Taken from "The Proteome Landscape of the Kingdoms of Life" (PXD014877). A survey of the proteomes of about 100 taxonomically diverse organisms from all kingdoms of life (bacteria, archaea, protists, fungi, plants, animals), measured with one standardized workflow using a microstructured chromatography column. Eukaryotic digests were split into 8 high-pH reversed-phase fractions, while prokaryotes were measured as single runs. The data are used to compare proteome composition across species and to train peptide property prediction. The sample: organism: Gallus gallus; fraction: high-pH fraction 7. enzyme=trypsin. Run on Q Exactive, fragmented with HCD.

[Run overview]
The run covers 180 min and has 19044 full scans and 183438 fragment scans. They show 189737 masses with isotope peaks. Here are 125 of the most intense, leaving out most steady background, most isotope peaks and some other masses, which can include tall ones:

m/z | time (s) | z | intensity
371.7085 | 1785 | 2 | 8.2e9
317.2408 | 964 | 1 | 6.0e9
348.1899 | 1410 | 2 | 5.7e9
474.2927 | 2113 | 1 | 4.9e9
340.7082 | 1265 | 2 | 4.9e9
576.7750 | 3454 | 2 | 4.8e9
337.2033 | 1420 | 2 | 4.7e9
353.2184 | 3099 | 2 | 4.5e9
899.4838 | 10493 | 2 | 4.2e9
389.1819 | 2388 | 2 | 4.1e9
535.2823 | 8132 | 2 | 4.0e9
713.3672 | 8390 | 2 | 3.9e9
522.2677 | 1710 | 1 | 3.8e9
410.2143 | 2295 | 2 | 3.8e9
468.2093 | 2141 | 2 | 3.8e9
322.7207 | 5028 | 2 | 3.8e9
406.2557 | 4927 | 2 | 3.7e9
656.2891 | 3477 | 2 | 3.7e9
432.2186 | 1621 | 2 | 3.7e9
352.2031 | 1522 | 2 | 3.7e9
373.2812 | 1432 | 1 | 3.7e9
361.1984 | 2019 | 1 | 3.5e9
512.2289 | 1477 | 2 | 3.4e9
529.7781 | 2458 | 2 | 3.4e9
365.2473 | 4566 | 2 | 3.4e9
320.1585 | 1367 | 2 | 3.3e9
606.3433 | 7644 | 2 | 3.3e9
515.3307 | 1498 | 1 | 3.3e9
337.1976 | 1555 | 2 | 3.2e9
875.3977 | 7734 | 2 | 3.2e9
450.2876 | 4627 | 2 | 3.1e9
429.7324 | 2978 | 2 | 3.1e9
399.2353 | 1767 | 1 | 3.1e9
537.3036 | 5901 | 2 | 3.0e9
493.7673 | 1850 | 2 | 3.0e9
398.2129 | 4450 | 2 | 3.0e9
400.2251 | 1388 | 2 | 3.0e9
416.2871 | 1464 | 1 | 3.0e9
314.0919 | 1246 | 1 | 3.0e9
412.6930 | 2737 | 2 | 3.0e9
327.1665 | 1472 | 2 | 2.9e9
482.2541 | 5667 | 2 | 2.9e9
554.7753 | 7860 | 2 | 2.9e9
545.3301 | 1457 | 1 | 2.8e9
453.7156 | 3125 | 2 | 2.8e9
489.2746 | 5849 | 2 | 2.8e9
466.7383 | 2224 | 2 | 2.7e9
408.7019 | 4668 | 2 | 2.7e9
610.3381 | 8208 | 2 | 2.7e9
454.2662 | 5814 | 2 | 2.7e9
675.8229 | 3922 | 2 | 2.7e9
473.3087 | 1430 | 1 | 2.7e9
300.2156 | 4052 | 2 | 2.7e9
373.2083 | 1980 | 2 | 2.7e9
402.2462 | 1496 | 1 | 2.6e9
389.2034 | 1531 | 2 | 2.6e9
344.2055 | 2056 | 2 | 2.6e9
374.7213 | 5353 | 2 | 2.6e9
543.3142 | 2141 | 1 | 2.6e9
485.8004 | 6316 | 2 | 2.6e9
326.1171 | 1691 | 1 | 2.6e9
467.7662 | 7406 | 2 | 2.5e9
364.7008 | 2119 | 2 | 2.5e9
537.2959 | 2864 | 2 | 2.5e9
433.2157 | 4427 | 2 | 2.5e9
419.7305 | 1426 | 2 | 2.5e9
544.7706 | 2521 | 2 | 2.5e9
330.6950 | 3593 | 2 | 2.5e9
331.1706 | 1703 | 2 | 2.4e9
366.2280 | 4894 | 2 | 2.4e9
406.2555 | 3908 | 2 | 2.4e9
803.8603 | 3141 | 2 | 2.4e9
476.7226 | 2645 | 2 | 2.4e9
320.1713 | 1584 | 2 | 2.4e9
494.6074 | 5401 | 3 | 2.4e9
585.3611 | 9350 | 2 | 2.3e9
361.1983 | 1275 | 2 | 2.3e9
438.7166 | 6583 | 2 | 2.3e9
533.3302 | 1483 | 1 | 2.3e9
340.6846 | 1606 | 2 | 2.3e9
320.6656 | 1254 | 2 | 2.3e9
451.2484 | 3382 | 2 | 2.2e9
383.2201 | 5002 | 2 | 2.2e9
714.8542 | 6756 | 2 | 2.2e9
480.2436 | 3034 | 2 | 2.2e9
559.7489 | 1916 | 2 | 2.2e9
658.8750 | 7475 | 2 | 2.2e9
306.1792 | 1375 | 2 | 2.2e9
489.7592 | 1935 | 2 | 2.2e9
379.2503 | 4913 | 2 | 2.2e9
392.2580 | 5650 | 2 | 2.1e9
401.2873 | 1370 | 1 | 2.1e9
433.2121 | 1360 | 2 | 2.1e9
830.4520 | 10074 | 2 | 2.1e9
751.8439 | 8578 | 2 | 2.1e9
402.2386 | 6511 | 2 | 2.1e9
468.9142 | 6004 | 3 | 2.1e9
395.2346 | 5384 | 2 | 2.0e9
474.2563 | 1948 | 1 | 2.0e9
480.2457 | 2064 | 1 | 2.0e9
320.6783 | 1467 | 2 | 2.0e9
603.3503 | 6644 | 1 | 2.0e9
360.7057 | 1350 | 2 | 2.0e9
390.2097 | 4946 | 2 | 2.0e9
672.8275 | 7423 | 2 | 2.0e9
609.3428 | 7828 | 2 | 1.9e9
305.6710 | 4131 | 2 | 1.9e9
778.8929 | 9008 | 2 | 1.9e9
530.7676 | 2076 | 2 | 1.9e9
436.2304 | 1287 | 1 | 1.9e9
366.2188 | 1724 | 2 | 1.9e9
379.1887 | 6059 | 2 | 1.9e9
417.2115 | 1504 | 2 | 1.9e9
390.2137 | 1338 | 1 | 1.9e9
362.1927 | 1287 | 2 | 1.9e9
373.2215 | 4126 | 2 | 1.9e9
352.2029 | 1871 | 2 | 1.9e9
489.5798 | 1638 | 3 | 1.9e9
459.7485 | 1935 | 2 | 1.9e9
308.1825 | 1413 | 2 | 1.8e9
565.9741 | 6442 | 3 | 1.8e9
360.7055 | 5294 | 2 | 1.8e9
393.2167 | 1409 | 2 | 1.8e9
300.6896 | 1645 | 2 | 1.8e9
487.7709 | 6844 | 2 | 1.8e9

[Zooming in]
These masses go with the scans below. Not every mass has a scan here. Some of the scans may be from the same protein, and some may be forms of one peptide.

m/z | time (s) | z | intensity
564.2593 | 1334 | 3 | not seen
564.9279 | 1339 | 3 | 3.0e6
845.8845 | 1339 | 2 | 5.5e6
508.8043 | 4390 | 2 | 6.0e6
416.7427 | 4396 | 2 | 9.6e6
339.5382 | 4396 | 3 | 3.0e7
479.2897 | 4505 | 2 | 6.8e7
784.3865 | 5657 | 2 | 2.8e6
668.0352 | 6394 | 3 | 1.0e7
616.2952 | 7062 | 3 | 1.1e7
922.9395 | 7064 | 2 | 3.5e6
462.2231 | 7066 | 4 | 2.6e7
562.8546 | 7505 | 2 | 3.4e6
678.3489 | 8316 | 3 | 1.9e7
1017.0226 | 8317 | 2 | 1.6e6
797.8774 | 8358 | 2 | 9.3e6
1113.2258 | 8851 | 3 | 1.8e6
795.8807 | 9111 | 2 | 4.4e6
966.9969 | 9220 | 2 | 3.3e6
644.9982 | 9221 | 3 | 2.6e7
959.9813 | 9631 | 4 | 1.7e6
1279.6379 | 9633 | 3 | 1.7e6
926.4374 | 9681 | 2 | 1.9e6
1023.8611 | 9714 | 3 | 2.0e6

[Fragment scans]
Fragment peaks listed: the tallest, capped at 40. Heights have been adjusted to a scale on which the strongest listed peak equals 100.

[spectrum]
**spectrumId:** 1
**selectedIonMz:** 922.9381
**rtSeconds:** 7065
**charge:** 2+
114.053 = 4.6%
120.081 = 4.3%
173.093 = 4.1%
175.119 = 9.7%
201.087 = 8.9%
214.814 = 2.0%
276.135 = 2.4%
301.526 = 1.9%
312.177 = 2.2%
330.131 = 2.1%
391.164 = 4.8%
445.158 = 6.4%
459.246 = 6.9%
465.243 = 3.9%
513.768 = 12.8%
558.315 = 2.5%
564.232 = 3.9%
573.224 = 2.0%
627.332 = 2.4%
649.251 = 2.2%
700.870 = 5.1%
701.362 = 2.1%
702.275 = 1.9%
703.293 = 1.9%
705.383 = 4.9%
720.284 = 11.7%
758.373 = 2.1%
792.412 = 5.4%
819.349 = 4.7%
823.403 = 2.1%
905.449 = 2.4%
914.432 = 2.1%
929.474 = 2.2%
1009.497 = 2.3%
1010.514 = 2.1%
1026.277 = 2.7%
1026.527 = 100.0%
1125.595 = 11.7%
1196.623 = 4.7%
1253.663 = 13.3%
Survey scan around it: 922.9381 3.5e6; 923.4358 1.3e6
Interpreted peaks:
m/z 120.081: imm F
m/z 173.093: a2+
m/z 175.119: y1+
m/z 201.087: b2+
m/z 276.135: int(FGA)
m/z 312.177: y2+
m/z 330.131: b3+
m/z 391.164: int(DFGA)
m/z 445.158: b4+
m/z 459.246: y3+
m/z 513.768: y8++
m/z 558.315: y4+
m/z 627.332: y11++
m/z 649.251: b6+
m/z 700.870: y12++
m/z 702.275: b7-H2O+
m/z 705.383: y5+
m/z 720.284: b7+
m/z 758.373: y13++
m/z 792.412: y6+
m/z 819.349: b8+
m/z 914.432: precursor-NH3++
m/z 929.474: y7+
m/z 1009.497: y8-NH3+
m/z 1026.527: y8+
m/z 1125.595: y9+
m/z 1196.623: y10+
m/z 1253.663: y11+
Sequence: AEEDFGAVPHSFVFHR
ID confidence: confident

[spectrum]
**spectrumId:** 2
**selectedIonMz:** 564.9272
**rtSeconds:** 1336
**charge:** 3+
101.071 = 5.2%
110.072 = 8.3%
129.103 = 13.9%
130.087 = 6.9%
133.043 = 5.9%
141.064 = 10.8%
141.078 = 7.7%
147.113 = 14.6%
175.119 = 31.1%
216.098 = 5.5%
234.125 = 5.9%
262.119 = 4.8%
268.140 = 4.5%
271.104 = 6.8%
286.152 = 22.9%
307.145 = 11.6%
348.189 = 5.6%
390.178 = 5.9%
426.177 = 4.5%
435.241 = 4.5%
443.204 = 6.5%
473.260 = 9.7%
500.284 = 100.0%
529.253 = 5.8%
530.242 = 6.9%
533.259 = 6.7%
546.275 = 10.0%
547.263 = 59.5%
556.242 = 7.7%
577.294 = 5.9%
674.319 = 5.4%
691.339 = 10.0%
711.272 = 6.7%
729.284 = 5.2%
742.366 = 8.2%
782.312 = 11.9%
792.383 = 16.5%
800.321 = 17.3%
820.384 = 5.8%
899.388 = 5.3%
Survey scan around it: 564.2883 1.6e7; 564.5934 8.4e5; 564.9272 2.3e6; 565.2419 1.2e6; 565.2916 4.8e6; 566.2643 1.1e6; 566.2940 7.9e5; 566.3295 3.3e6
Interpreted peaks:
m/z 101.071: imm Q
m/z 110.072: imm H
m/z 129.103: y1-H2O+
m/z 130.087: y1-NH3+
m/z 147.113: y1+
m/z 271.104: b5++
m/z 348.189: y3+
m/z 426.177: int(NHSS)
m/z 577.294: y5+
m/z 674.319: y6-NH3+
m/z 691.339: y6+
m/z 711.272: b7-H2O+
m/z 729.284: b7+
m/z 782.312: b8-H2O+
m/z 792.383: y7+
m/z 800.321: b8+
m/z 899.388: b9+
Sequence: SDNHSSTAVTNTQSNK isolated at M+2
ID confidence: confident

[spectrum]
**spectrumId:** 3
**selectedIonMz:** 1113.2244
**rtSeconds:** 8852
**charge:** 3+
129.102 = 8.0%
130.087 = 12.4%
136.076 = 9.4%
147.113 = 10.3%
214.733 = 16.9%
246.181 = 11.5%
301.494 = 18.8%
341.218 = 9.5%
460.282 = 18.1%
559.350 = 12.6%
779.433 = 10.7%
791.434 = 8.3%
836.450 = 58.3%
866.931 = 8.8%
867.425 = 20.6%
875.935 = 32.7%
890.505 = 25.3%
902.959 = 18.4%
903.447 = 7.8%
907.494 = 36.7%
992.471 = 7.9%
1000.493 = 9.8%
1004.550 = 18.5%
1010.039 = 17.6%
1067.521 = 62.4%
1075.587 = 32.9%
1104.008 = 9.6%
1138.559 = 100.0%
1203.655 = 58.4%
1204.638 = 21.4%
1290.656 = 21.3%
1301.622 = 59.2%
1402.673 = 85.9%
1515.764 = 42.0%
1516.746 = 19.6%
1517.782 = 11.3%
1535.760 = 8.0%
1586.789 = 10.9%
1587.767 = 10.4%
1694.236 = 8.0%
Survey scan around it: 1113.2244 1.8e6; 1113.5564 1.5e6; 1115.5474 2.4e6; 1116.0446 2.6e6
Interpreted peaks:
m/z 129.102: y1-H2O+
m/z 130.087: y1-NH3+
m/z 136.076: imm Y
m/z 147.113: y1+
m/z 246.181: y2+
m/z 460.282: y4+
m/z 559.350: y5+
m/z 779.433: y7+
m/z 791.434: b8+
m/z 836.450: y8+
m/z 866.931: b18-H2O++
m/z 867.425: b18-NH3++
m/z 875.935: b18++
m/z 890.505: b9+
m/z 902.959: b19-NH3++
m/z 907.494: y9+
m/z 1004.550: b10+
m/z 1067.521: y10+
m/z 1075.587: b11+
m/z 1138.559: y11+
m/z 1203.655: b12+
m/z 1290.656: b13+
m/z 1301.622: y12+
m/z 1402.673: y13+
m/z 1515.764: y14+
m/z 1517.782: b16-H2O+
m/z 1535.760: b16+
m/z 1586.789: y15+
Sequence: LLLAHGADVNAQSSTGNTALTYAC[+57.0215]AGGYVDVVK isolated at M+1
ID confidence: confident

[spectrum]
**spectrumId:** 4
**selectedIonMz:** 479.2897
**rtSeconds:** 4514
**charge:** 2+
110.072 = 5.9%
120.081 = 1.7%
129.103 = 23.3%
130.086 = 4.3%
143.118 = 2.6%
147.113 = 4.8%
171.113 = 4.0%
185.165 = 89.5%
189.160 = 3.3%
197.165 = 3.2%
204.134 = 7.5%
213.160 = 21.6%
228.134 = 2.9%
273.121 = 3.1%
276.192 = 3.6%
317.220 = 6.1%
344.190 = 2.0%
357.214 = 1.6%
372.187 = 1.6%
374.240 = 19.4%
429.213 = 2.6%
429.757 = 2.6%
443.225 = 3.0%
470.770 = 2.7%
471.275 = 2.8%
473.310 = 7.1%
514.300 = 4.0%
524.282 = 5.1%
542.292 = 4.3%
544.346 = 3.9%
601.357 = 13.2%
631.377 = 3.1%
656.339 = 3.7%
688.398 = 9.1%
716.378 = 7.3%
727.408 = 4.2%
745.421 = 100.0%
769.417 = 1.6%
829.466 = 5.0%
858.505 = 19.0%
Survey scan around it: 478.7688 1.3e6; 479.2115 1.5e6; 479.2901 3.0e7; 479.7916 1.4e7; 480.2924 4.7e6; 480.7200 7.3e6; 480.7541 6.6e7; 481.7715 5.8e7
Interpreted peaks:
m/z 129.103: y1-H2O+
m/z 130.086: y1-NH3+
m/z 143.118: int(LG-CO)
m/z 147.113: y1+
m/z 171.113: int(LG)
m/z 185.165: a2+
m/z 204.134: y2+
m/z 213.160: b2+
m/z 228.134: int(LGG)
m/z 273.121: int(GGSA)
m/z 317.220: y3+
m/z 357.214: y4-NH3+
m/z 374.240: y4+
m/z 429.757: y10++
m/z 473.310: y5+
m/z 544.346: y6+
m/z 631.377: y7+
m/z 688.398: y8+
m/z 727.408: y9-H2O+
m/z 745.421: y9+
m/z 858.505: y10+
Sequence: VLGGSAVGLGK
ID confidence: confident

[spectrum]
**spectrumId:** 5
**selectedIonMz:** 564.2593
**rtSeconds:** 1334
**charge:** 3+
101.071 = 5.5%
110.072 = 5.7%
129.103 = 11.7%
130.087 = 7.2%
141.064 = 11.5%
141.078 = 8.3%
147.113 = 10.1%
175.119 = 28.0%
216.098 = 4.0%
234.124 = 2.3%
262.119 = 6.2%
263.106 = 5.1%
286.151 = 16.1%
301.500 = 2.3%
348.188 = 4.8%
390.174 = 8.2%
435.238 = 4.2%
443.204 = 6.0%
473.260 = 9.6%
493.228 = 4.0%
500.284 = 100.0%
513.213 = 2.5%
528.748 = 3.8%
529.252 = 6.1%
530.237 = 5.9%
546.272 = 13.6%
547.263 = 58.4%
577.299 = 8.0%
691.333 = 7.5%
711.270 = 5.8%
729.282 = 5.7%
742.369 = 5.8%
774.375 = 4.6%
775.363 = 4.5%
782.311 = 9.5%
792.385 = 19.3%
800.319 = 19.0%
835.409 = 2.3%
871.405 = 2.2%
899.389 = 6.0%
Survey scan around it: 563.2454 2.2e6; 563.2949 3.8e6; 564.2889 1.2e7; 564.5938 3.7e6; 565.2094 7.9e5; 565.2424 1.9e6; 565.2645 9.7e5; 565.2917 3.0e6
Interpreted peaks:
m/z 101.071: imm Q
m/z 110.072: imm H
m/z 129.103: y1-H2O+
m/z 130.087: y1-NH3+
m/z 147.113: y1+
m/z 348.188: y3+
m/z 577.299: y5+
m/z 691.333: y6+
m/z 711.270: b7-H2O+
m/z 729.282: b7+
m/z 774.375: y7-H2O+
m/z 775.363: y7-NH3+
m/z 782.311: b8-H2O+
m/z 792.385: y7+
m/z 800.319: b8+
m/z 899.389: b9+
Sequence: SDNHSSTAVTNTQSNK
ID confidence: probable

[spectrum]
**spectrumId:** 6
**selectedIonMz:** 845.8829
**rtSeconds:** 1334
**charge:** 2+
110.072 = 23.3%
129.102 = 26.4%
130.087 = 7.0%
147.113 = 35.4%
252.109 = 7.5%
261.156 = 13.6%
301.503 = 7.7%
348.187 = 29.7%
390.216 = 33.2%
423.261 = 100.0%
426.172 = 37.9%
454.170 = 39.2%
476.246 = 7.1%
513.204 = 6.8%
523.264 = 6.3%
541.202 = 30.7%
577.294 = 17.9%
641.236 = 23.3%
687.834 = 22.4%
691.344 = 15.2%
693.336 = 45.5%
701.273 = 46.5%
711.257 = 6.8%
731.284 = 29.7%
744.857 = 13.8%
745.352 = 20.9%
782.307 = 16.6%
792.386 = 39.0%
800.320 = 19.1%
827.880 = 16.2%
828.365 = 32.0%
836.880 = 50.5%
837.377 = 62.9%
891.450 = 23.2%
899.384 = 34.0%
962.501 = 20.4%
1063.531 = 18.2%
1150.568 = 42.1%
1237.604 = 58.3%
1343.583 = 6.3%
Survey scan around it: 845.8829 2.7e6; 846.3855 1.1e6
The same neutral mass as scan 5, in a different charge state and at about the same time. Shared peaks include that scan's b8+, b9+, y1+, y3+, y5+, y6+ and y7+.
Interpreted peaks:
m/z 110.072: imm H
m/z 129.102: y1-H2O+
m/z 130.087: y1-NH3+
m/z 147.113: y1+
m/z 252.109: int(NH)
m/z 261.156: y2+
m/z 348.187: y3+
m/z 426.172: a4+
m/z 454.170: b4+
m/z 476.246: y4+
m/z 513.204: a5+
m/z 523.264: y10-H2O++
m/z 541.202: b5+
m/z 577.294: y5+
m/z 687.834: y13++
m/z 691.344: y6+
m/z 744.857: y14++
m/z 745.352: y14++ isotope
m/z 782.307: b8-H2O+
m/z 792.386: y7+
m/z 800.320: b8+
m/z 836.880: precursor-H2O++
m/z 837.377: precursor-NH3++
m/z 891.450: y8+
m/z 899.384: b9+
m/z 962.501: y9+
m/z 1063.531: y10+
m/z 1150.568: y11+
m/z 1237.604: y12+
m/z 1343.583: b13+
Sequence: SDNHSSTAVTNTQSNK
ID confidence: confident

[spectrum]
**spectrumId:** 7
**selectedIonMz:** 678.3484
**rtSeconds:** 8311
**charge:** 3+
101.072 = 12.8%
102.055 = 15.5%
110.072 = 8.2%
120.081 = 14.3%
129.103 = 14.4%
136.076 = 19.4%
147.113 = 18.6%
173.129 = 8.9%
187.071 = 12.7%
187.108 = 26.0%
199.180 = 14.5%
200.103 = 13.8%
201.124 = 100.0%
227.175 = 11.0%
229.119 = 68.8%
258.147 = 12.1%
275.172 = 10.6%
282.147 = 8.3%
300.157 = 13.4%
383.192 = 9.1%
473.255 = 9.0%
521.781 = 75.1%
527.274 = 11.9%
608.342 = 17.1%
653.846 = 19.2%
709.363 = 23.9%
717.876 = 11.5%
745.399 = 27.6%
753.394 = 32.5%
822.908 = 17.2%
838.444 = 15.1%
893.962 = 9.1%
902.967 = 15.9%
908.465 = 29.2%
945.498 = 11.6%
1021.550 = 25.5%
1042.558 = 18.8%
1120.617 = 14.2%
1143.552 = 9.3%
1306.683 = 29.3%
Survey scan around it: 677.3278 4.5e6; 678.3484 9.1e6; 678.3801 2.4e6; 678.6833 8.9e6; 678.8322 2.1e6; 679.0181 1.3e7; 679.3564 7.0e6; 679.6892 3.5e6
Interpreted peaks:
m/z 101.072: imm Q
m/z 102.055: imm E
m/z 110.072: imm H
m/z 120.081: imm F
m/z 129.103: y1-H2O+
m/z 136.076: imm Y
m/z 147.113: y1+
m/z 187.071: int(EG)
m/z 200.103: int(AQ)
m/z 201.124: a2+
m/z 229.119: b2+
m/z 258.147: y2-NH3+
m/z 275.172: y2+
m/z 282.147: int(EGL-H2O)
m/z 300.157: int(EGL)
m/z 608.342: y5+
m/z 653.846: y11++
m/z 717.876: y12++
m/z 745.399: y6+
m/z 753.394: y13++
m/z 838.444: y15++
m/z 893.962: y16-H2O++
m/z 902.967: y16++
m/z 908.465: y7+
m/z 1021.550: y8+
m/z 1120.617: y9+
m/z 1306.683: y11+
Sequence: VEEGLAQGEVLYHSFVQK
ID confidence: confident

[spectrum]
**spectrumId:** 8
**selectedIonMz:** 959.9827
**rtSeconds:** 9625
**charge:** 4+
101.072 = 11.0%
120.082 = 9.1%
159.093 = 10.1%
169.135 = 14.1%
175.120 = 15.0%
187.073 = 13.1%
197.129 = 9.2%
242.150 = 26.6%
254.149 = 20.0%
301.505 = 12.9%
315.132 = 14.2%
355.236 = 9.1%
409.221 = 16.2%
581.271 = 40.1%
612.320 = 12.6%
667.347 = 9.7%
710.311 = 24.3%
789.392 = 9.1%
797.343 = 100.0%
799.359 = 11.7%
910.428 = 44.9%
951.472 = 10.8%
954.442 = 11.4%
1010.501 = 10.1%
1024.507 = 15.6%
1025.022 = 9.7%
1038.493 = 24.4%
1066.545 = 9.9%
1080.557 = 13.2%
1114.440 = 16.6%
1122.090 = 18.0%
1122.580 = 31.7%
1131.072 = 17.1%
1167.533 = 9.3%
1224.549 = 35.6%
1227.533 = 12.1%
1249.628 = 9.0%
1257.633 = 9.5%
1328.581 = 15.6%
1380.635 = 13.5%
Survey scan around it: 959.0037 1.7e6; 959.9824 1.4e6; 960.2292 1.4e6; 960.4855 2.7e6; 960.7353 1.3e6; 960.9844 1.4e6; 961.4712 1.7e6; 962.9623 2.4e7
Interpreted peaks:
m/z 101.072: imm Q
m/z 169.135: int(PV-CO)
m/z 175.120: y1+
m/z 187.073: int(GE)
m/z 197.129: int(PV)
m/z 242.150: b2+
m/z 254.149: int(PVG)
m/z 315.132: int(GEQ)
m/z 355.236: b3+
m/z 409.221: y3+
m/z 581.271: y5+
m/z 710.311: y6+
m/z 797.343: y7+
m/z 910.428: y8+
m/z 1038.493: y9+
m/z 1080.557: b18++
m/z 1122.580: b19-NH3++
m/z 1131.072: b19++
m/z 1167.533: y10+
m/z 1224.549: y11+
m/z 1257.633: b22++
m/z 1380.635: y13+
Sequence: IQLQQQQQQQSC[+57.0215]QHLGLLTPVGVGEQLSEGDYAR
ID confidence: probable

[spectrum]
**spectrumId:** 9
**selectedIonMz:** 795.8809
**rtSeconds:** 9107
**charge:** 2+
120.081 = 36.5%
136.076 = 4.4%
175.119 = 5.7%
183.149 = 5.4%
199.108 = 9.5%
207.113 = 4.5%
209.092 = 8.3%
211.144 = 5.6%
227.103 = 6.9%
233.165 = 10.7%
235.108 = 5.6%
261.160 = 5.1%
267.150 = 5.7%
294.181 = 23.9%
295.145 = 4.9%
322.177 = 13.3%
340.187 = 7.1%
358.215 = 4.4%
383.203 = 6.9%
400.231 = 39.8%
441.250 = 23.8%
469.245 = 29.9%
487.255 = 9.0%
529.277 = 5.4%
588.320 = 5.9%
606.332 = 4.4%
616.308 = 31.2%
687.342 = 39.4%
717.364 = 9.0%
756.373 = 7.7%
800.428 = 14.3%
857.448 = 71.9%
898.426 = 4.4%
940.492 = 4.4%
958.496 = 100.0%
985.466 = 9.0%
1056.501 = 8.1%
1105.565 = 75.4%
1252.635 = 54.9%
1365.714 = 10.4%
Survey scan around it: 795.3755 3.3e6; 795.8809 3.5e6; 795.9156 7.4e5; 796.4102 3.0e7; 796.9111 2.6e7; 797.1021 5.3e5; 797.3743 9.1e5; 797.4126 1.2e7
Interpreted peaks:
m/z 120.081: imm F
m/z 136.076: imm Y
m/z 207.113: a2+
m/z 235.108: b2+
m/z 898.426: y8+
m/z 985.466: y9+
m/z 1056.501: y10+
Sequence: FSLDAASGMAYLESK isolated at M+1
ID confidence: likely

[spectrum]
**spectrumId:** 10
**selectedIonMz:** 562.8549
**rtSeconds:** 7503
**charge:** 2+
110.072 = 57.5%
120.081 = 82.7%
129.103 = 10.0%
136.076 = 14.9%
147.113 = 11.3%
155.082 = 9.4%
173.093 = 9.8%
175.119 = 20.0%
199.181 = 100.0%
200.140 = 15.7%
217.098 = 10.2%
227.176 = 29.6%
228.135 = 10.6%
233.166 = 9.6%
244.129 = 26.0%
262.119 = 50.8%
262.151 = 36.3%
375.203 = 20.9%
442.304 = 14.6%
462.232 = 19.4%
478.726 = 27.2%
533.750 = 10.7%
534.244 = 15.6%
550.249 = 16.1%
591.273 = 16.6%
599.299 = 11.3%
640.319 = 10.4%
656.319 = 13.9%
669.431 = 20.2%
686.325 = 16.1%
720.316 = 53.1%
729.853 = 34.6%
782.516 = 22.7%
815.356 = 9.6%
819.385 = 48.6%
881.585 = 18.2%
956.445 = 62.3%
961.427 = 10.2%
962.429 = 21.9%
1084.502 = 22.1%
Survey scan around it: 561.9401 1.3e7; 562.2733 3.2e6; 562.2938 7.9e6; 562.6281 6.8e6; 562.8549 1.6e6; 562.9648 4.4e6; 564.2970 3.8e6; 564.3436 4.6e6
Interpreted peaks:
m/z 129.103: y1-H2O+
m/z 147.113: y1+
m/z 244.129: b3+
m/z 442.304: y4+
m/z 669.431: y6+
m/z 782.516: y7+
m/z 881.585: y8+
Sequence: SGVVLLNPVVK
ID confidence: probable

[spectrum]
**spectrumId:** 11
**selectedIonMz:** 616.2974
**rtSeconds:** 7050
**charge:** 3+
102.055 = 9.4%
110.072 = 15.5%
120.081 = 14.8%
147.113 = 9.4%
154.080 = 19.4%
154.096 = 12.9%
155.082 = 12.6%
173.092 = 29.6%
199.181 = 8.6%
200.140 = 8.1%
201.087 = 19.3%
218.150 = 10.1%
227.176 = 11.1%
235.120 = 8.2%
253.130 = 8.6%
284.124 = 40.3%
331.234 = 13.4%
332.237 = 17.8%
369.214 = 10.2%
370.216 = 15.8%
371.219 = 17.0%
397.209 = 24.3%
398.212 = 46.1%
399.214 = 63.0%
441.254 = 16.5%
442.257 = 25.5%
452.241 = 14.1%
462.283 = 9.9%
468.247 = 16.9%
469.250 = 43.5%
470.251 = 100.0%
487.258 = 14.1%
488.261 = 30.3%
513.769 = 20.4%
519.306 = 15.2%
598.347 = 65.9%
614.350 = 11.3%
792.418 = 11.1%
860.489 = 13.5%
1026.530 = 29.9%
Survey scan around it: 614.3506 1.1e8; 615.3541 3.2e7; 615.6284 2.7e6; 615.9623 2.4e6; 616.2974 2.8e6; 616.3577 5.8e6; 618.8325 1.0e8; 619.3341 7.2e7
Interpreted peaks:
m/z 102.055: imm E
m/z 110.072: imm H
m/z 120.081: imm F
m/z 173.092: a2+
m/z 201.087: b2+
m/z 513.769: y8++
m/z 792.418: y6+
m/z 1026.530: y8+
Sequence: AEEDFGAVPHSFVFHR isolated at M+2
ID confidence: possible

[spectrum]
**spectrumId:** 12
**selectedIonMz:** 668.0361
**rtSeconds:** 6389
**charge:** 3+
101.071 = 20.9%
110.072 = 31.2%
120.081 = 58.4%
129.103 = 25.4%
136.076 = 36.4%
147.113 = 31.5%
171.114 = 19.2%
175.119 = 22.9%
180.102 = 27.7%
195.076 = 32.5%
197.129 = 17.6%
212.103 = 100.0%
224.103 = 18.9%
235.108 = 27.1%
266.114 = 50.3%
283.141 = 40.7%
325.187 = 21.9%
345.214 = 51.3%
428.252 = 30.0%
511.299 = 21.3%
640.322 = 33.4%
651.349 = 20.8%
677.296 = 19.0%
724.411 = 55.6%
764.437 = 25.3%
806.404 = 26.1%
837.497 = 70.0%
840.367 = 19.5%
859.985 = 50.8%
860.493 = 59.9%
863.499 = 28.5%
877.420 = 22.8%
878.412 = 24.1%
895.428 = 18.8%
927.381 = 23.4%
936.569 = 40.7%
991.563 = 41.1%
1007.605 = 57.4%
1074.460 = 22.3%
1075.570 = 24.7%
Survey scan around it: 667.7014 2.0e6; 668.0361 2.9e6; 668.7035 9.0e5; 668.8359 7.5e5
Interpreted peaks:
m/z 101.071: imm Q
m/z 110.072: imm H
m/z 129.103: y1-H2O+
m/z 147.113: y1+
m/z 171.114: int(VA)
m/z 195.076: b2-NH3+
m/z 197.129: int(PV)
m/z 212.103: b2+
m/z 266.114: b3-NH3+
m/z 283.141: b3+
m/z 325.187: int(PVQ)
m/z 511.299: y4+
m/z 724.411: y6+
m/z 837.497: y7+
m/z 859.985: y16++
m/z 860.493: y16++ isotope
m/z 877.420: b9-H2O+
m/z 895.428: b9+
m/z 936.569: y8+
m/z 1007.605: y9+
Sequence: NPAPVQNSSVAVLNVNHIK isolated at M+1
ID confidence: confident

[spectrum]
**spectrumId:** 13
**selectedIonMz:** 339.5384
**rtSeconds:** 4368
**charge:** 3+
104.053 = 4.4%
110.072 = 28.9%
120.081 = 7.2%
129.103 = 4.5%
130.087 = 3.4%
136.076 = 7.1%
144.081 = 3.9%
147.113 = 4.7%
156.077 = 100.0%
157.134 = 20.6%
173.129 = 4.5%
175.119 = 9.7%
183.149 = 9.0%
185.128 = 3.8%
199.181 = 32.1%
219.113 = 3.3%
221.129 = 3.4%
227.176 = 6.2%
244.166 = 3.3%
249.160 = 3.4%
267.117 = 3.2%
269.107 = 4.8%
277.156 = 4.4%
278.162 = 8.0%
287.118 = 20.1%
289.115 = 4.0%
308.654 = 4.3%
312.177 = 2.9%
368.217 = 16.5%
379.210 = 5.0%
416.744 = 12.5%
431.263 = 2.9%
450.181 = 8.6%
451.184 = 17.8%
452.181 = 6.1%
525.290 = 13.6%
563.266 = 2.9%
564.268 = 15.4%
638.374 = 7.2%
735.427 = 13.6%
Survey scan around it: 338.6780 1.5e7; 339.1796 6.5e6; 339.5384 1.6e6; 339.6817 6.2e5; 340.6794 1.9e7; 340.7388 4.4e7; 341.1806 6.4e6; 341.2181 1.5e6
Interpreted peaks:
m/z 110.072: imm H
m/z 157.134: a2+
m/z 175.119: y1+
m/z 185.128: b2+
m/z 278.162: y7+++
m/z 312.177: y2+
m/z 368.217: y6++
m/z 416.744: y7++
m/z 525.290: y4+
m/z 638.374: y5+
m/z 735.427: y6+
Sequence: ALPPINVHR
ID confidence: confident

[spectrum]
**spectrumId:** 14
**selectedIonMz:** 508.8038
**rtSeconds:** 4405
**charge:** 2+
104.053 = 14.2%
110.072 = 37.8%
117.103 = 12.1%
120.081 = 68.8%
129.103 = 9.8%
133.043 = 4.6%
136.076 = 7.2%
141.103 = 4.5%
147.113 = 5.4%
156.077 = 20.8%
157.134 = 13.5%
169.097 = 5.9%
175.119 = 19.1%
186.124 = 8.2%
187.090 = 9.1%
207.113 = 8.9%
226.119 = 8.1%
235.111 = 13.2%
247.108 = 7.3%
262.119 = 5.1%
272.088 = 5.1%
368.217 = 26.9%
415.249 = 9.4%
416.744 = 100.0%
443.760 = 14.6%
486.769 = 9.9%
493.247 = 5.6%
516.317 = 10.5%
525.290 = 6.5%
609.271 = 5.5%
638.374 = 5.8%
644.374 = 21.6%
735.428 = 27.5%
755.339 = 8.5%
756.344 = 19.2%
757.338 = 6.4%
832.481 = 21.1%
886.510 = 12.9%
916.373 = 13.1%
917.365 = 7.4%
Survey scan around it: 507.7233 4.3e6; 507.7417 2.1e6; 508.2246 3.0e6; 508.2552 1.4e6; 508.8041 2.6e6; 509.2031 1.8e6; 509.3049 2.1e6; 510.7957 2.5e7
Same neutral mass as scan 13, at another charge. Recurring here: that scan's y1+, y4+, y5+, y6+, y6++ and y7++.
Interpreted peaks:
m/z 110.072: imm H
m/z 157.134: a2+
m/z 175.119: y1+
m/z 368.217: y6++
m/z 416.744: y7++
m/z 525.290: y4+
m/z 638.374: y5+
m/z 735.428: y6+
m/z 832.481: y7+
Sequence: ALPPINVHR
ID confidence: confident

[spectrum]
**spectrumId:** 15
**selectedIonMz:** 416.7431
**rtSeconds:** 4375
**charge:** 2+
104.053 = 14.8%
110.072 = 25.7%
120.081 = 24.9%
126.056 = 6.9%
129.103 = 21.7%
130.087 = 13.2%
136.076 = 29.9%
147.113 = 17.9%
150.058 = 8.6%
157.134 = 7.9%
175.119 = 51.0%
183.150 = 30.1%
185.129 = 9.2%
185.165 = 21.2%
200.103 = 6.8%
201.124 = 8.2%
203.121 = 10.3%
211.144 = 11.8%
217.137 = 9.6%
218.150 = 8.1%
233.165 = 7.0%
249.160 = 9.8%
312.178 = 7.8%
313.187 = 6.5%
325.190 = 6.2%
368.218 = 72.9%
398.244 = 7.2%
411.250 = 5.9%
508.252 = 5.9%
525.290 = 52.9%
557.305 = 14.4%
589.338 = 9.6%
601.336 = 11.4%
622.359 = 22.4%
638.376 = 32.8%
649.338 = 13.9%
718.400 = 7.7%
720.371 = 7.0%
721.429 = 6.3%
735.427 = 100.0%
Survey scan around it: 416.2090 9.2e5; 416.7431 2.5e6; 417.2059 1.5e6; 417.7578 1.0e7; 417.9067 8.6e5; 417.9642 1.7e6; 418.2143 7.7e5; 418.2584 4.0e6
Against scan 14, this peptide measures about 184.12 Da lighter. Recurring here: scan 14's y1+, y4+, y5+, y6+ and y6++.
Interpreted peaks:
m/z 110.072: imm H
m/z 175.119: y1+
m/z 183.150: int(PI-CO)
m/z 211.144: int(PI)
m/z 312.178: y2+
m/z 325.190: int(PIN)
m/z 368.218: y6++
m/z 411.250: y3+
m/z 525.290: y4+
m/z 638.376: y5+
m/z 718.400: y6-NH3+
m/z 735.427: y6+
Sequence: PPINVHR
ID confidence: confident

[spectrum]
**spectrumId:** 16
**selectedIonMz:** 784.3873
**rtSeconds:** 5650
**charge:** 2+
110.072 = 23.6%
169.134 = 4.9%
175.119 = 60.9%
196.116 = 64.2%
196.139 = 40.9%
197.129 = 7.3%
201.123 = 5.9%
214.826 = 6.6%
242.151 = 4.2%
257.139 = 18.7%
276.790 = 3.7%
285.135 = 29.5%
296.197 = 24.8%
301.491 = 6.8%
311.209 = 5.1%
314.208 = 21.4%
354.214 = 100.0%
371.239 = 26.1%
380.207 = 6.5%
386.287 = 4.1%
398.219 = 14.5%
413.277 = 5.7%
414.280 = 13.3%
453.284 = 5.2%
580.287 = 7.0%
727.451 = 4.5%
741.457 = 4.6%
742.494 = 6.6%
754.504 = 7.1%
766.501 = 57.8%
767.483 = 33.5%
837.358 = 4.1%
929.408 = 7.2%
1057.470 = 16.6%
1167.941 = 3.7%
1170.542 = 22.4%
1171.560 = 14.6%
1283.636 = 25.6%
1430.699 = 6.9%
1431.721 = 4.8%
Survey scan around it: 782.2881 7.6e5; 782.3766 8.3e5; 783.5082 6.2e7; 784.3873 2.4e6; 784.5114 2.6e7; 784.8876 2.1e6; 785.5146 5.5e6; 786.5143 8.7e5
Interpreted peaks:
m/z 110.072: imm H
m/z 175.119: y1+
m/z 257.139: a2+
m/z 285.135: b2+
m/z 380.207: b3-H2O+
m/z 398.219: b3+
m/z 580.287: y4+
m/z 929.408: y7+
m/z 1057.470: y8+
m/z 1283.636: y10+
m/z 1430.699: y11+
Sequence: HFIIQYADNQYR
ID confidence: confident

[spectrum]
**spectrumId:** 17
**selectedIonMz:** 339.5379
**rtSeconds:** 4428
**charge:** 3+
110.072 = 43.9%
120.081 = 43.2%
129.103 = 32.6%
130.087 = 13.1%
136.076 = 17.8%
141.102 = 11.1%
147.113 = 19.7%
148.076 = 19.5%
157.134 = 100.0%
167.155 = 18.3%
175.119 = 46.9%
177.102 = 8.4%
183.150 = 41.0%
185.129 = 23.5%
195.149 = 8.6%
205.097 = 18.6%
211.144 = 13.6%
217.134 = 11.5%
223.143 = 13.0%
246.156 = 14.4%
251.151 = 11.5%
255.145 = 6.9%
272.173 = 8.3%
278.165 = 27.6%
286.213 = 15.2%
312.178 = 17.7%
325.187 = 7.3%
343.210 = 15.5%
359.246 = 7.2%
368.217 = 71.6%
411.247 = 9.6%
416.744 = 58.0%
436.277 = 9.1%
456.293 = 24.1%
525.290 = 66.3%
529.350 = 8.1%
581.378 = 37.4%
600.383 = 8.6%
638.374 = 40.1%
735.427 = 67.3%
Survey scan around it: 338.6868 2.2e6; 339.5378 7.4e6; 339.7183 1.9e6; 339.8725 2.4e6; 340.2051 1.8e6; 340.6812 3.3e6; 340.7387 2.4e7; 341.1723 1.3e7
Same neutral mass as scan 14, at another charge and at about the same time. The peaks in common include scan 14's y1+, y4+, y5+, y6+, y6++ and y7++.
Interpreted peaks:
m/z 110.072: imm H
m/z 157.134: a2+
m/z 175.119: y1+
m/z 183.150: int(LP-CO)
m/z 185.129: b2+
m/z 211.144: int(LP)
m/z 278.165: y7+++
m/z 312.178: y2+
m/z 325.187: int(PIN)
m/z 368.217: y6++
m/z 411.247: y3+
m/z 416.744: y7++
m/z 525.290: y4+
m/z 638.374: y5+
m/z 735.427: y6+
Sequence: ALPPINVHR
ID confidence: confident

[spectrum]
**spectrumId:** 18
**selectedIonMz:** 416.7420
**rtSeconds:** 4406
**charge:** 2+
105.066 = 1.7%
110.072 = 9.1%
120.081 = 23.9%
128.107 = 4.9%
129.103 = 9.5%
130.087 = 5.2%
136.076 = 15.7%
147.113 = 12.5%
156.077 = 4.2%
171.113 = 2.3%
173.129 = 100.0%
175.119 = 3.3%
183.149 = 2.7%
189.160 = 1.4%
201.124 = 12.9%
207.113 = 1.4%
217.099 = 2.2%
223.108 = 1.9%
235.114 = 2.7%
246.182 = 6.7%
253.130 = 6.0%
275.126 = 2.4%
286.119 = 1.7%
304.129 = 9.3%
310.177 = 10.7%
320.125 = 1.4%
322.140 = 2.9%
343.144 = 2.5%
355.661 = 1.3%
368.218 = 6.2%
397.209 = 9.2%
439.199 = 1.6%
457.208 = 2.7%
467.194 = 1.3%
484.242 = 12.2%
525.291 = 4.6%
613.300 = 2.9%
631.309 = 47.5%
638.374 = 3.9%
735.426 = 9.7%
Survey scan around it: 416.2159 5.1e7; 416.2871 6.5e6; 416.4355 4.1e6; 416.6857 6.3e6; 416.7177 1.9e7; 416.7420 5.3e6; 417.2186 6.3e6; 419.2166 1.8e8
The same precursor as scan 15. The peaks in common include scan 15's y1+, y4+, y5+, y6+ and y6++.
Interpreted peaks:
m/z 110.072: imm H
m/z 175.119: y1+
m/z 368.218: y6++
m/z 525.291: y4+
m/z 638.374: y5+
m/z 735.426: y6+
Sequence: PPINVHR
ID confidence: likely

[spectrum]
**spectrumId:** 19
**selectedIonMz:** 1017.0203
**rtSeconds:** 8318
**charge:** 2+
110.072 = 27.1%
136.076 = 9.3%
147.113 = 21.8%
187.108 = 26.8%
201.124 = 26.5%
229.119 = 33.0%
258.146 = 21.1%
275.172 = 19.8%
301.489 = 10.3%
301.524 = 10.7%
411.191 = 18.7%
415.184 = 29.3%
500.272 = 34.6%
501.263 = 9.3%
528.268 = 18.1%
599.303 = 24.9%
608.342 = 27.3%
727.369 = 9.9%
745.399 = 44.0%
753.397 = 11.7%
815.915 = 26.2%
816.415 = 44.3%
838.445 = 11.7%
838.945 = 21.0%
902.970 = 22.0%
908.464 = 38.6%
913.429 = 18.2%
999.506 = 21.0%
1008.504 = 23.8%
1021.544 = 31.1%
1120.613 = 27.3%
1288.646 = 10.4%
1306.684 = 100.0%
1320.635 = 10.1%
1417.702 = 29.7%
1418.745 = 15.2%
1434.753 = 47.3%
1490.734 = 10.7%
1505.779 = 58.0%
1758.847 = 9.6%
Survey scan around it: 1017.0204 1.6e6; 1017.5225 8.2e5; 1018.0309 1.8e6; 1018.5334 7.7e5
Same neutral mass as scan 7, in a different charge state and at about the same time. The peaks in common include scan 7's y6+, y7+, y8+, y9+, y11+, y13++, y15++ and y16++.
Interpreted peaks:
m/z 110.072: imm H
m/z 136.076: imm Y
m/z 147.113: y1+
m/z 201.124: a2+
m/z 229.119: b2+
m/z 258.146: y2-NH3+
m/z 275.172: y2+
m/z 415.184: b4+
m/z 500.272: a5+
m/z 528.268: b5+
m/z 599.303: b6+
m/z 608.342: y5+
m/z 727.369: b7+
m/z 745.399: y6+
m/z 753.397: y13++
m/z 838.445: y15++
m/z 838.945: y15++ isotope
m/z 902.970: y16++
m/z 908.464: y7+
m/z 913.429: b9+
m/z 1008.504: precursor-NH3++
m/z 1021.544: y8+
m/z 1120.613: y9+
m/z 1288.646: b12+
m/z 1306.684: y11+
m/z 1434.753: y12+
m/z 1505.779: y13+
Sequence: VEEGLAQGEVLYHSFVQK
ID confidence: confident

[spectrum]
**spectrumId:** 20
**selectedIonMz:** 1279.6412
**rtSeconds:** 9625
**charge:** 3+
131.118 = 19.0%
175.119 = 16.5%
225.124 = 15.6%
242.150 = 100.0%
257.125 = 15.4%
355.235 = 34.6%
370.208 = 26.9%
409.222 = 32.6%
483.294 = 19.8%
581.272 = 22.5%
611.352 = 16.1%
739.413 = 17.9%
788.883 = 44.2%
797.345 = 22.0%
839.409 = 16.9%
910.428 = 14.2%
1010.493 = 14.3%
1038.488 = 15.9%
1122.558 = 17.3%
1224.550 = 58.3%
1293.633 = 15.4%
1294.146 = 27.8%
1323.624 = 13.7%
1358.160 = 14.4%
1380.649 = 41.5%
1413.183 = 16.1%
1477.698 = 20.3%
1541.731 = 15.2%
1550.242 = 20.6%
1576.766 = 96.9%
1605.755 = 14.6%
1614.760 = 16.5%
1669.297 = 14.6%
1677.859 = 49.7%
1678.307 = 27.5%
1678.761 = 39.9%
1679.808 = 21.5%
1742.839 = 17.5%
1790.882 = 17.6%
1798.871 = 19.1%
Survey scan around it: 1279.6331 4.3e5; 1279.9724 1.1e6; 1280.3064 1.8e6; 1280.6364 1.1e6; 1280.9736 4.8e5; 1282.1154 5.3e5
Same neutral mass as scan 8, in a different charge state and at about the same time. Shared peaks include scan 8's y1+, y3+, y5+, y7+, y8+, y9+, y11+ and y13+.
Interpreted peaks:
m/z 175.119: y1+
m/z 225.124: b2-NH3+
m/z 242.150: b2+
m/z 257.125: int(QQ)
m/z 355.235: b3+
m/z 370.208: int(QLQ)
m/z 409.222: y3+
m/z 483.294: b4+
m/z 581.272: y5+
m/z 611.352: b5+
m/z 739.413: b6+
m/z 788.883: y15++
m/z 797.345: y7+
m/z 839.409: y16++
m/z 910.428: y8+
m/z 1038.488: y9+
m/z 1122.558: b19-NH3++
m/z 1224.550: y11+
m/z 1293.633: y24++
m/z 1323.624: y12+
m/z 1380.649: y13+
m/z 1413.183: y26-NH3++
m/z 1576.766: y15+
m/z 1669.297: y30-NH3++
m/z 1790.882: y17+
Sequence: IQLQQQQQQQSC[+57.0215]QHLGLLTPVGVGEQLSEGDYAR
ID confidence: confident

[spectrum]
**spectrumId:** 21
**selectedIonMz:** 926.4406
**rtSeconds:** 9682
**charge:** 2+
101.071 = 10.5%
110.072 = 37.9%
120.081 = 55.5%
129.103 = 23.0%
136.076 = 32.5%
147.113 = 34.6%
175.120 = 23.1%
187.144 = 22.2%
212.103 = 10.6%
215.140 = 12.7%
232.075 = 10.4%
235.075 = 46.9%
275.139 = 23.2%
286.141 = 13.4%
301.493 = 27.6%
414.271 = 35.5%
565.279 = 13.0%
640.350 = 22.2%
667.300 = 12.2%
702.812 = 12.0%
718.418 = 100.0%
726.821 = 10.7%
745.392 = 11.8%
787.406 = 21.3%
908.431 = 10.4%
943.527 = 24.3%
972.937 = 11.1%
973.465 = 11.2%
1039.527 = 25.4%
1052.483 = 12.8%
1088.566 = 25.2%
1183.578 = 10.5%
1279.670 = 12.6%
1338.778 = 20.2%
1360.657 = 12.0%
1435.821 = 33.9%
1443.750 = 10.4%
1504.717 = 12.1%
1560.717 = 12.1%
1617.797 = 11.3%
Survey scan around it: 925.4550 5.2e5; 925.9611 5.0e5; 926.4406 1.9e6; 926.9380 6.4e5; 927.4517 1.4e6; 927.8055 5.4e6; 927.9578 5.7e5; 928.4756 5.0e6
Interpreted peaks:
m/z 120.081: imm F
m/z 129.103: y1-H2O+
m/z 147.113: y1+
m/z 235.075: b2+
m/z 565.279: y5+
m/z 1039.527: y9+
m/z 1360.657: y12+
m/z 1504.717: y14+
m/z 1617.797: y15+
Sequence: SM[+15.9949]LGSSSFFDVISTTEK
ID confidence: probable

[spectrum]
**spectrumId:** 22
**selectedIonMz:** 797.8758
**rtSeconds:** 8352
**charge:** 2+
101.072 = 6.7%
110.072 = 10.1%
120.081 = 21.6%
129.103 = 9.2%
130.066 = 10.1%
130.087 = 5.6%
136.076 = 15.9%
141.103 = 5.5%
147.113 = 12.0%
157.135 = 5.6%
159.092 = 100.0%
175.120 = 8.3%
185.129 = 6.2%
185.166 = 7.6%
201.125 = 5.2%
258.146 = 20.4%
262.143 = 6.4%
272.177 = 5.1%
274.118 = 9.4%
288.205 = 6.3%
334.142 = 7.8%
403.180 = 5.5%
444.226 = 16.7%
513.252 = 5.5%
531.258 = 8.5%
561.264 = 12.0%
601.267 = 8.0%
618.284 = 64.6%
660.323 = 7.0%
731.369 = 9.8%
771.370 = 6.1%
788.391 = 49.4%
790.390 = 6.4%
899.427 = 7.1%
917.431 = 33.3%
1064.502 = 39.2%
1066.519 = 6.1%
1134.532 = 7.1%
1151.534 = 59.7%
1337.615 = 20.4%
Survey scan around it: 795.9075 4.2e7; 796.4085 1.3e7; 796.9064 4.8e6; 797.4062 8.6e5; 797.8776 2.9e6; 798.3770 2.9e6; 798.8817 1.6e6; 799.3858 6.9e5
Interpreted peaks:
m/z 101.072: imm Q
m/z 120.081: imm F
m/z 129.103: y1-H2O+
m/z 130.087: y1-NH3+
m/z 147.113: y1+
m/z 159.092: imm W
m/z 258.146: b3+
m/z 262.143: y2+
m/z 274.118: int(WS)
m/z 334.142: int(FEG)
m/z 444.226: b4+
m/z 513.252: b5-H2O+
m/z 531.258: b5+
m/z 561.264: y5+
m/z 618.284: y6+
m/z 731.369: y7+
m/z 771.370: y8-NH3+
m/z 788.391: y8+
m/z 899.427: y9-H2O+
m/z 917.431: y9+
m/z 1064.502: y10+
m/z 1151.534: y11+
m/z 1337.615: y12+
Sequence: SGIWSFEGIGGNQDK
ID confidence: confident

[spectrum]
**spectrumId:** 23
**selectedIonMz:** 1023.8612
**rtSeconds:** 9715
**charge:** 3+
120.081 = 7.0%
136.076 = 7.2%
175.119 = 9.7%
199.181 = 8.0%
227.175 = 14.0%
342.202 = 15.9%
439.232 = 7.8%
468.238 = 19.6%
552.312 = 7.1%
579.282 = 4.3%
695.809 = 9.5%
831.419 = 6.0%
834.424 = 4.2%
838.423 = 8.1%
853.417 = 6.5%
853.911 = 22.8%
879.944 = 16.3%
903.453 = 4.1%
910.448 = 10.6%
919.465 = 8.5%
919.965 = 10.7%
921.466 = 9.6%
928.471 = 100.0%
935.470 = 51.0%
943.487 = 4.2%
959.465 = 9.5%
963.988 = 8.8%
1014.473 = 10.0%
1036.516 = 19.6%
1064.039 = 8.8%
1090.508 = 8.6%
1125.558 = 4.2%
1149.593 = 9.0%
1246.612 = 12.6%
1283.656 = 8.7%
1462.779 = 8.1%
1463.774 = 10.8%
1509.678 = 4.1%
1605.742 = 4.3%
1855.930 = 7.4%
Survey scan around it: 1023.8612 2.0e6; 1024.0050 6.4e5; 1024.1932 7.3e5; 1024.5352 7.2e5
Interpreted peaks:
m/z 136.076: imm Y
m/z 175.119: y1+
m/z 199.181: a2+
m/z 227.175: b2+
m/z 342.202: b3+
m/z 439.232: int(PNNL)
m/z 468.238: y8++
m/z 552.312: int(PNNLL)
m/z 831.419: y15++
m/z 838.423: y7+
m/z 879.944: y16++
m/z 919.465: y17-H2O++
m/z 919.965: y17-NH3++
m/z 928.471: y17++
m/z 935.470: y8+
m/z 943.487: b8+
m/z 963.988: y18++
m/z 1036.516: y9+
m/z 1064.039: y20++
m/z 1149.593: y10+
m/z 1855.930: y17+
Sequence: LLDYPNNLLSAPPPDATQLTPPSHDLNR
ID confidence: probable

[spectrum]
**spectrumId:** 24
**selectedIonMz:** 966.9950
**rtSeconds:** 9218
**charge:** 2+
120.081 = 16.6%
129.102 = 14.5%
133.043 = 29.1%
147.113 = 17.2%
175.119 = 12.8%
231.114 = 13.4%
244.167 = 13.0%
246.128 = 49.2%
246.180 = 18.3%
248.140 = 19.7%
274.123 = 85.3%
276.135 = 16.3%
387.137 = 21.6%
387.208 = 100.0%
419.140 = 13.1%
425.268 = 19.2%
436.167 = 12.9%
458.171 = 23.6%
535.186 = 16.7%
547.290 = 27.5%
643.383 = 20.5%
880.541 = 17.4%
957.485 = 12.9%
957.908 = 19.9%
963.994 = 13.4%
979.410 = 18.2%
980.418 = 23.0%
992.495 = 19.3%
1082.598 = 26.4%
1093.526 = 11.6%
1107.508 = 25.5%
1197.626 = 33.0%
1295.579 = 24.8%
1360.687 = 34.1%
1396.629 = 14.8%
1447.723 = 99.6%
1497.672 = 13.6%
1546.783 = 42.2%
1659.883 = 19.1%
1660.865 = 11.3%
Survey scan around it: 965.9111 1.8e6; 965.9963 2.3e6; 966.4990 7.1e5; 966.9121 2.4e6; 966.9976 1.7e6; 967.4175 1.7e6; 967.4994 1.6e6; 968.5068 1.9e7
Interpreted peaks:
m/z 133.043: a1+
m/z 175.119: y1+
m/z 246.128: a2+
m/z 274.123: b2+
m/z 387.208: b3+
m/z 419.140: int(DSDT)
m/z 425.268: y3+
m/z 880.541: y7+
m/z 1082.598: y9+
m/z 1197.626: y10+
m/z 1360.687: y11+
m/z 1447.723: y12+
m/z 1546.783: y13+
m/z 1659.883: y14+
Sequence: C[+57.0215]LLVSYDSDTQLLHLR
ID confidence: confident

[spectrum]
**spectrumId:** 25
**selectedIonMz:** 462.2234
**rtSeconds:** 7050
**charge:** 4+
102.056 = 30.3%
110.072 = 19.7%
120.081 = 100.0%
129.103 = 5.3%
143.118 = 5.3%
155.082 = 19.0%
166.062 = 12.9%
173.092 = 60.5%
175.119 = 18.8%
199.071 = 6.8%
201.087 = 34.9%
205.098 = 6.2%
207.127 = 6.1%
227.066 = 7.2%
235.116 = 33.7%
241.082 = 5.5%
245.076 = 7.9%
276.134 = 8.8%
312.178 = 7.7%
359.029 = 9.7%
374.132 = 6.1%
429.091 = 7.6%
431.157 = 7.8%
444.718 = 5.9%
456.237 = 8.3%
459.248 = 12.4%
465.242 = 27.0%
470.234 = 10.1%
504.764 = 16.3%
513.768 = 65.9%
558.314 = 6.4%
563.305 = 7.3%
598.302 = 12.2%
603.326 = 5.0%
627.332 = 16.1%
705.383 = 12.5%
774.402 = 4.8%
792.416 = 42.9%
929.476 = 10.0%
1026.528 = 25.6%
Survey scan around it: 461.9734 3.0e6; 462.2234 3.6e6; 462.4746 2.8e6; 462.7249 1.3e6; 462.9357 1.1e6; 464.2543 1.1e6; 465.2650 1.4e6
Interpreted peaks:
m/z 102.056: imm E
m/z 110.072: imm H
m/z 120.081: imm F
m/z 173.092: a2+
m/z 175.119: y1+
m/z 201.087: b2+
m/z 205.098: int(FG)
m/z 227.066: int(ED-H2O)
m/z 245.076: int(ED)
m/z 276.134: int(FGA)
m/z 312.178: y2+
m/z 456.237: y7-H2O++
m/z 459.248: y3+
m/z 465.242: y7++
m/z 504.764: y8-H2O++
m/z 513.768: y8++
m/z 558.314: y4+
m/z 563.305: y9++
m/z 627.332: y11++
m/z 705.383: y5+
m/z 774.402: y6-H2O+
m/z 792.416: y6+
m/z 929.476: y7+
m/z 1026.528: y8+
Sequence: AEEDFGAVPHSFVFHR isolated at M+1
ID confidence: confident

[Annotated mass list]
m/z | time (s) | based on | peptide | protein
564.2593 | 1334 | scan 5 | SDNHSSTAVTNTQSNK | ANKRD17
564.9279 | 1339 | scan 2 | SDNHSSTAVTNTQSNK isolated at M+2 | ANKRD17
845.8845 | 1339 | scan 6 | SDNHSSTAVTNTQSNK | ANKRD17
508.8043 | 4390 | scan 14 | ALPPINVHR | Peter pan homolog (A0A8V0X785)
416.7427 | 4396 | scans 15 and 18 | PPINVHR | Peter pan homolog (A0A8V0X785)
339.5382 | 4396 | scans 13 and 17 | ALPPINVHR | Peter pan homolog (A0A8V0X785)
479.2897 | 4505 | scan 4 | VLGGSAVGLGK | Peter pan homolog (A0A8V0X785)
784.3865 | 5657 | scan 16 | HFIIQYADNQYR | FER
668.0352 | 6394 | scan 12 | NPAPVQNSSVAVLNVNHIK isolated at M+1 | ANKRD17
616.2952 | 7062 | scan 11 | AEEDFGAVPHSFVFHR isolated at M+2 (only a guess) | Peter pan homolog (A0A8V0X785), if the peptide is right
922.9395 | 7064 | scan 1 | AEEDFGAVPHSFVFHR | Peter pan homolog (A0A8V0X785)
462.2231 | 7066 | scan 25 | AEEDFGAVPHSFVFHR isolated at M+1 | Peter pan homolog (A0A8V0X785)
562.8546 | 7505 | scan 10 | SGVVLLNPVVK | FER
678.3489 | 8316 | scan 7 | VEEGLAQGEVLYHSFVQK | Peter pan homolog (A0A8V0X785)
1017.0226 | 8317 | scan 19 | VEEGLAQGEVLYHSFVQK | Peter pan homolog (A0A8V0X785)
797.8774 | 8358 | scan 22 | SGIWSFEGIGGNQDK | ANKRD17
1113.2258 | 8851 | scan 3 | LLLAHGADVNAQSSTGNTALTYAC[+57.0215]AGGYVDVVK isolated at M+1 | ANKRD17
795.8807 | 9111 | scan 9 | FSLDAASGMAYLESK isolated at M+1 (uncertain) | FER, if the peptide is right
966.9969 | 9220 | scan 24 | C[+57.0215]LLVSYDSDTQLLHLR | Peter pan homolog (A0A8V0X785)
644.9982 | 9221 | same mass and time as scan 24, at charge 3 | C[+57.0215]LLVSYDSDTQLLHLR | Peter pan homolog (A0A8V0X785)
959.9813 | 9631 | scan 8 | IQLQQQQQQQSC[+57.0215]QHLGLLTPVGVGEQLSEGDYAR | ANKRD17
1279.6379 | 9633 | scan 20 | IQLQQQQQQQSC[+57.0215]QHLGLLTPVGVGEQLSEGDYAR | ANKRD17
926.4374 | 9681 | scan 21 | SM[+15.9949]LGSSSFFDVISTTEK | FER
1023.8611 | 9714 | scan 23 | LLDYPNNLLSAPPPDATQLTPPSHDLNR | ANKRD17

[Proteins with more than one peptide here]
- Scans 1, 4, 7, 13, 14, 15, 17, 19, 24 and 25: 6 peptides of Peter pan homolog (LOC107051197, A0A8V0X785). These scans cover residues 21-36, 163-171, 180-195, 286-303 and 576-586 of its 600 residues. Scans 11 and 18 may belong here too.
- Scans 2, 3, 5, 6, 8, 12, 20, 22 and 23: 6 peptides of Ankyrin repeat domain-containing protein 17 (ANKRD17, A0A8V0XJW5). These scans cover residues 305-337, 702-729, 882-915, 1622-1637, 2183-2201 and 2449-2463 of its 2594 residues.
- Scans 10, 16 and 21: 3 peptides of Tyrosine-protein kinase (FER, E1C7Z1). These scans cover residues 437-453, 504-515 and 542-552 of its 822 residues. Scan 9 may belong here too.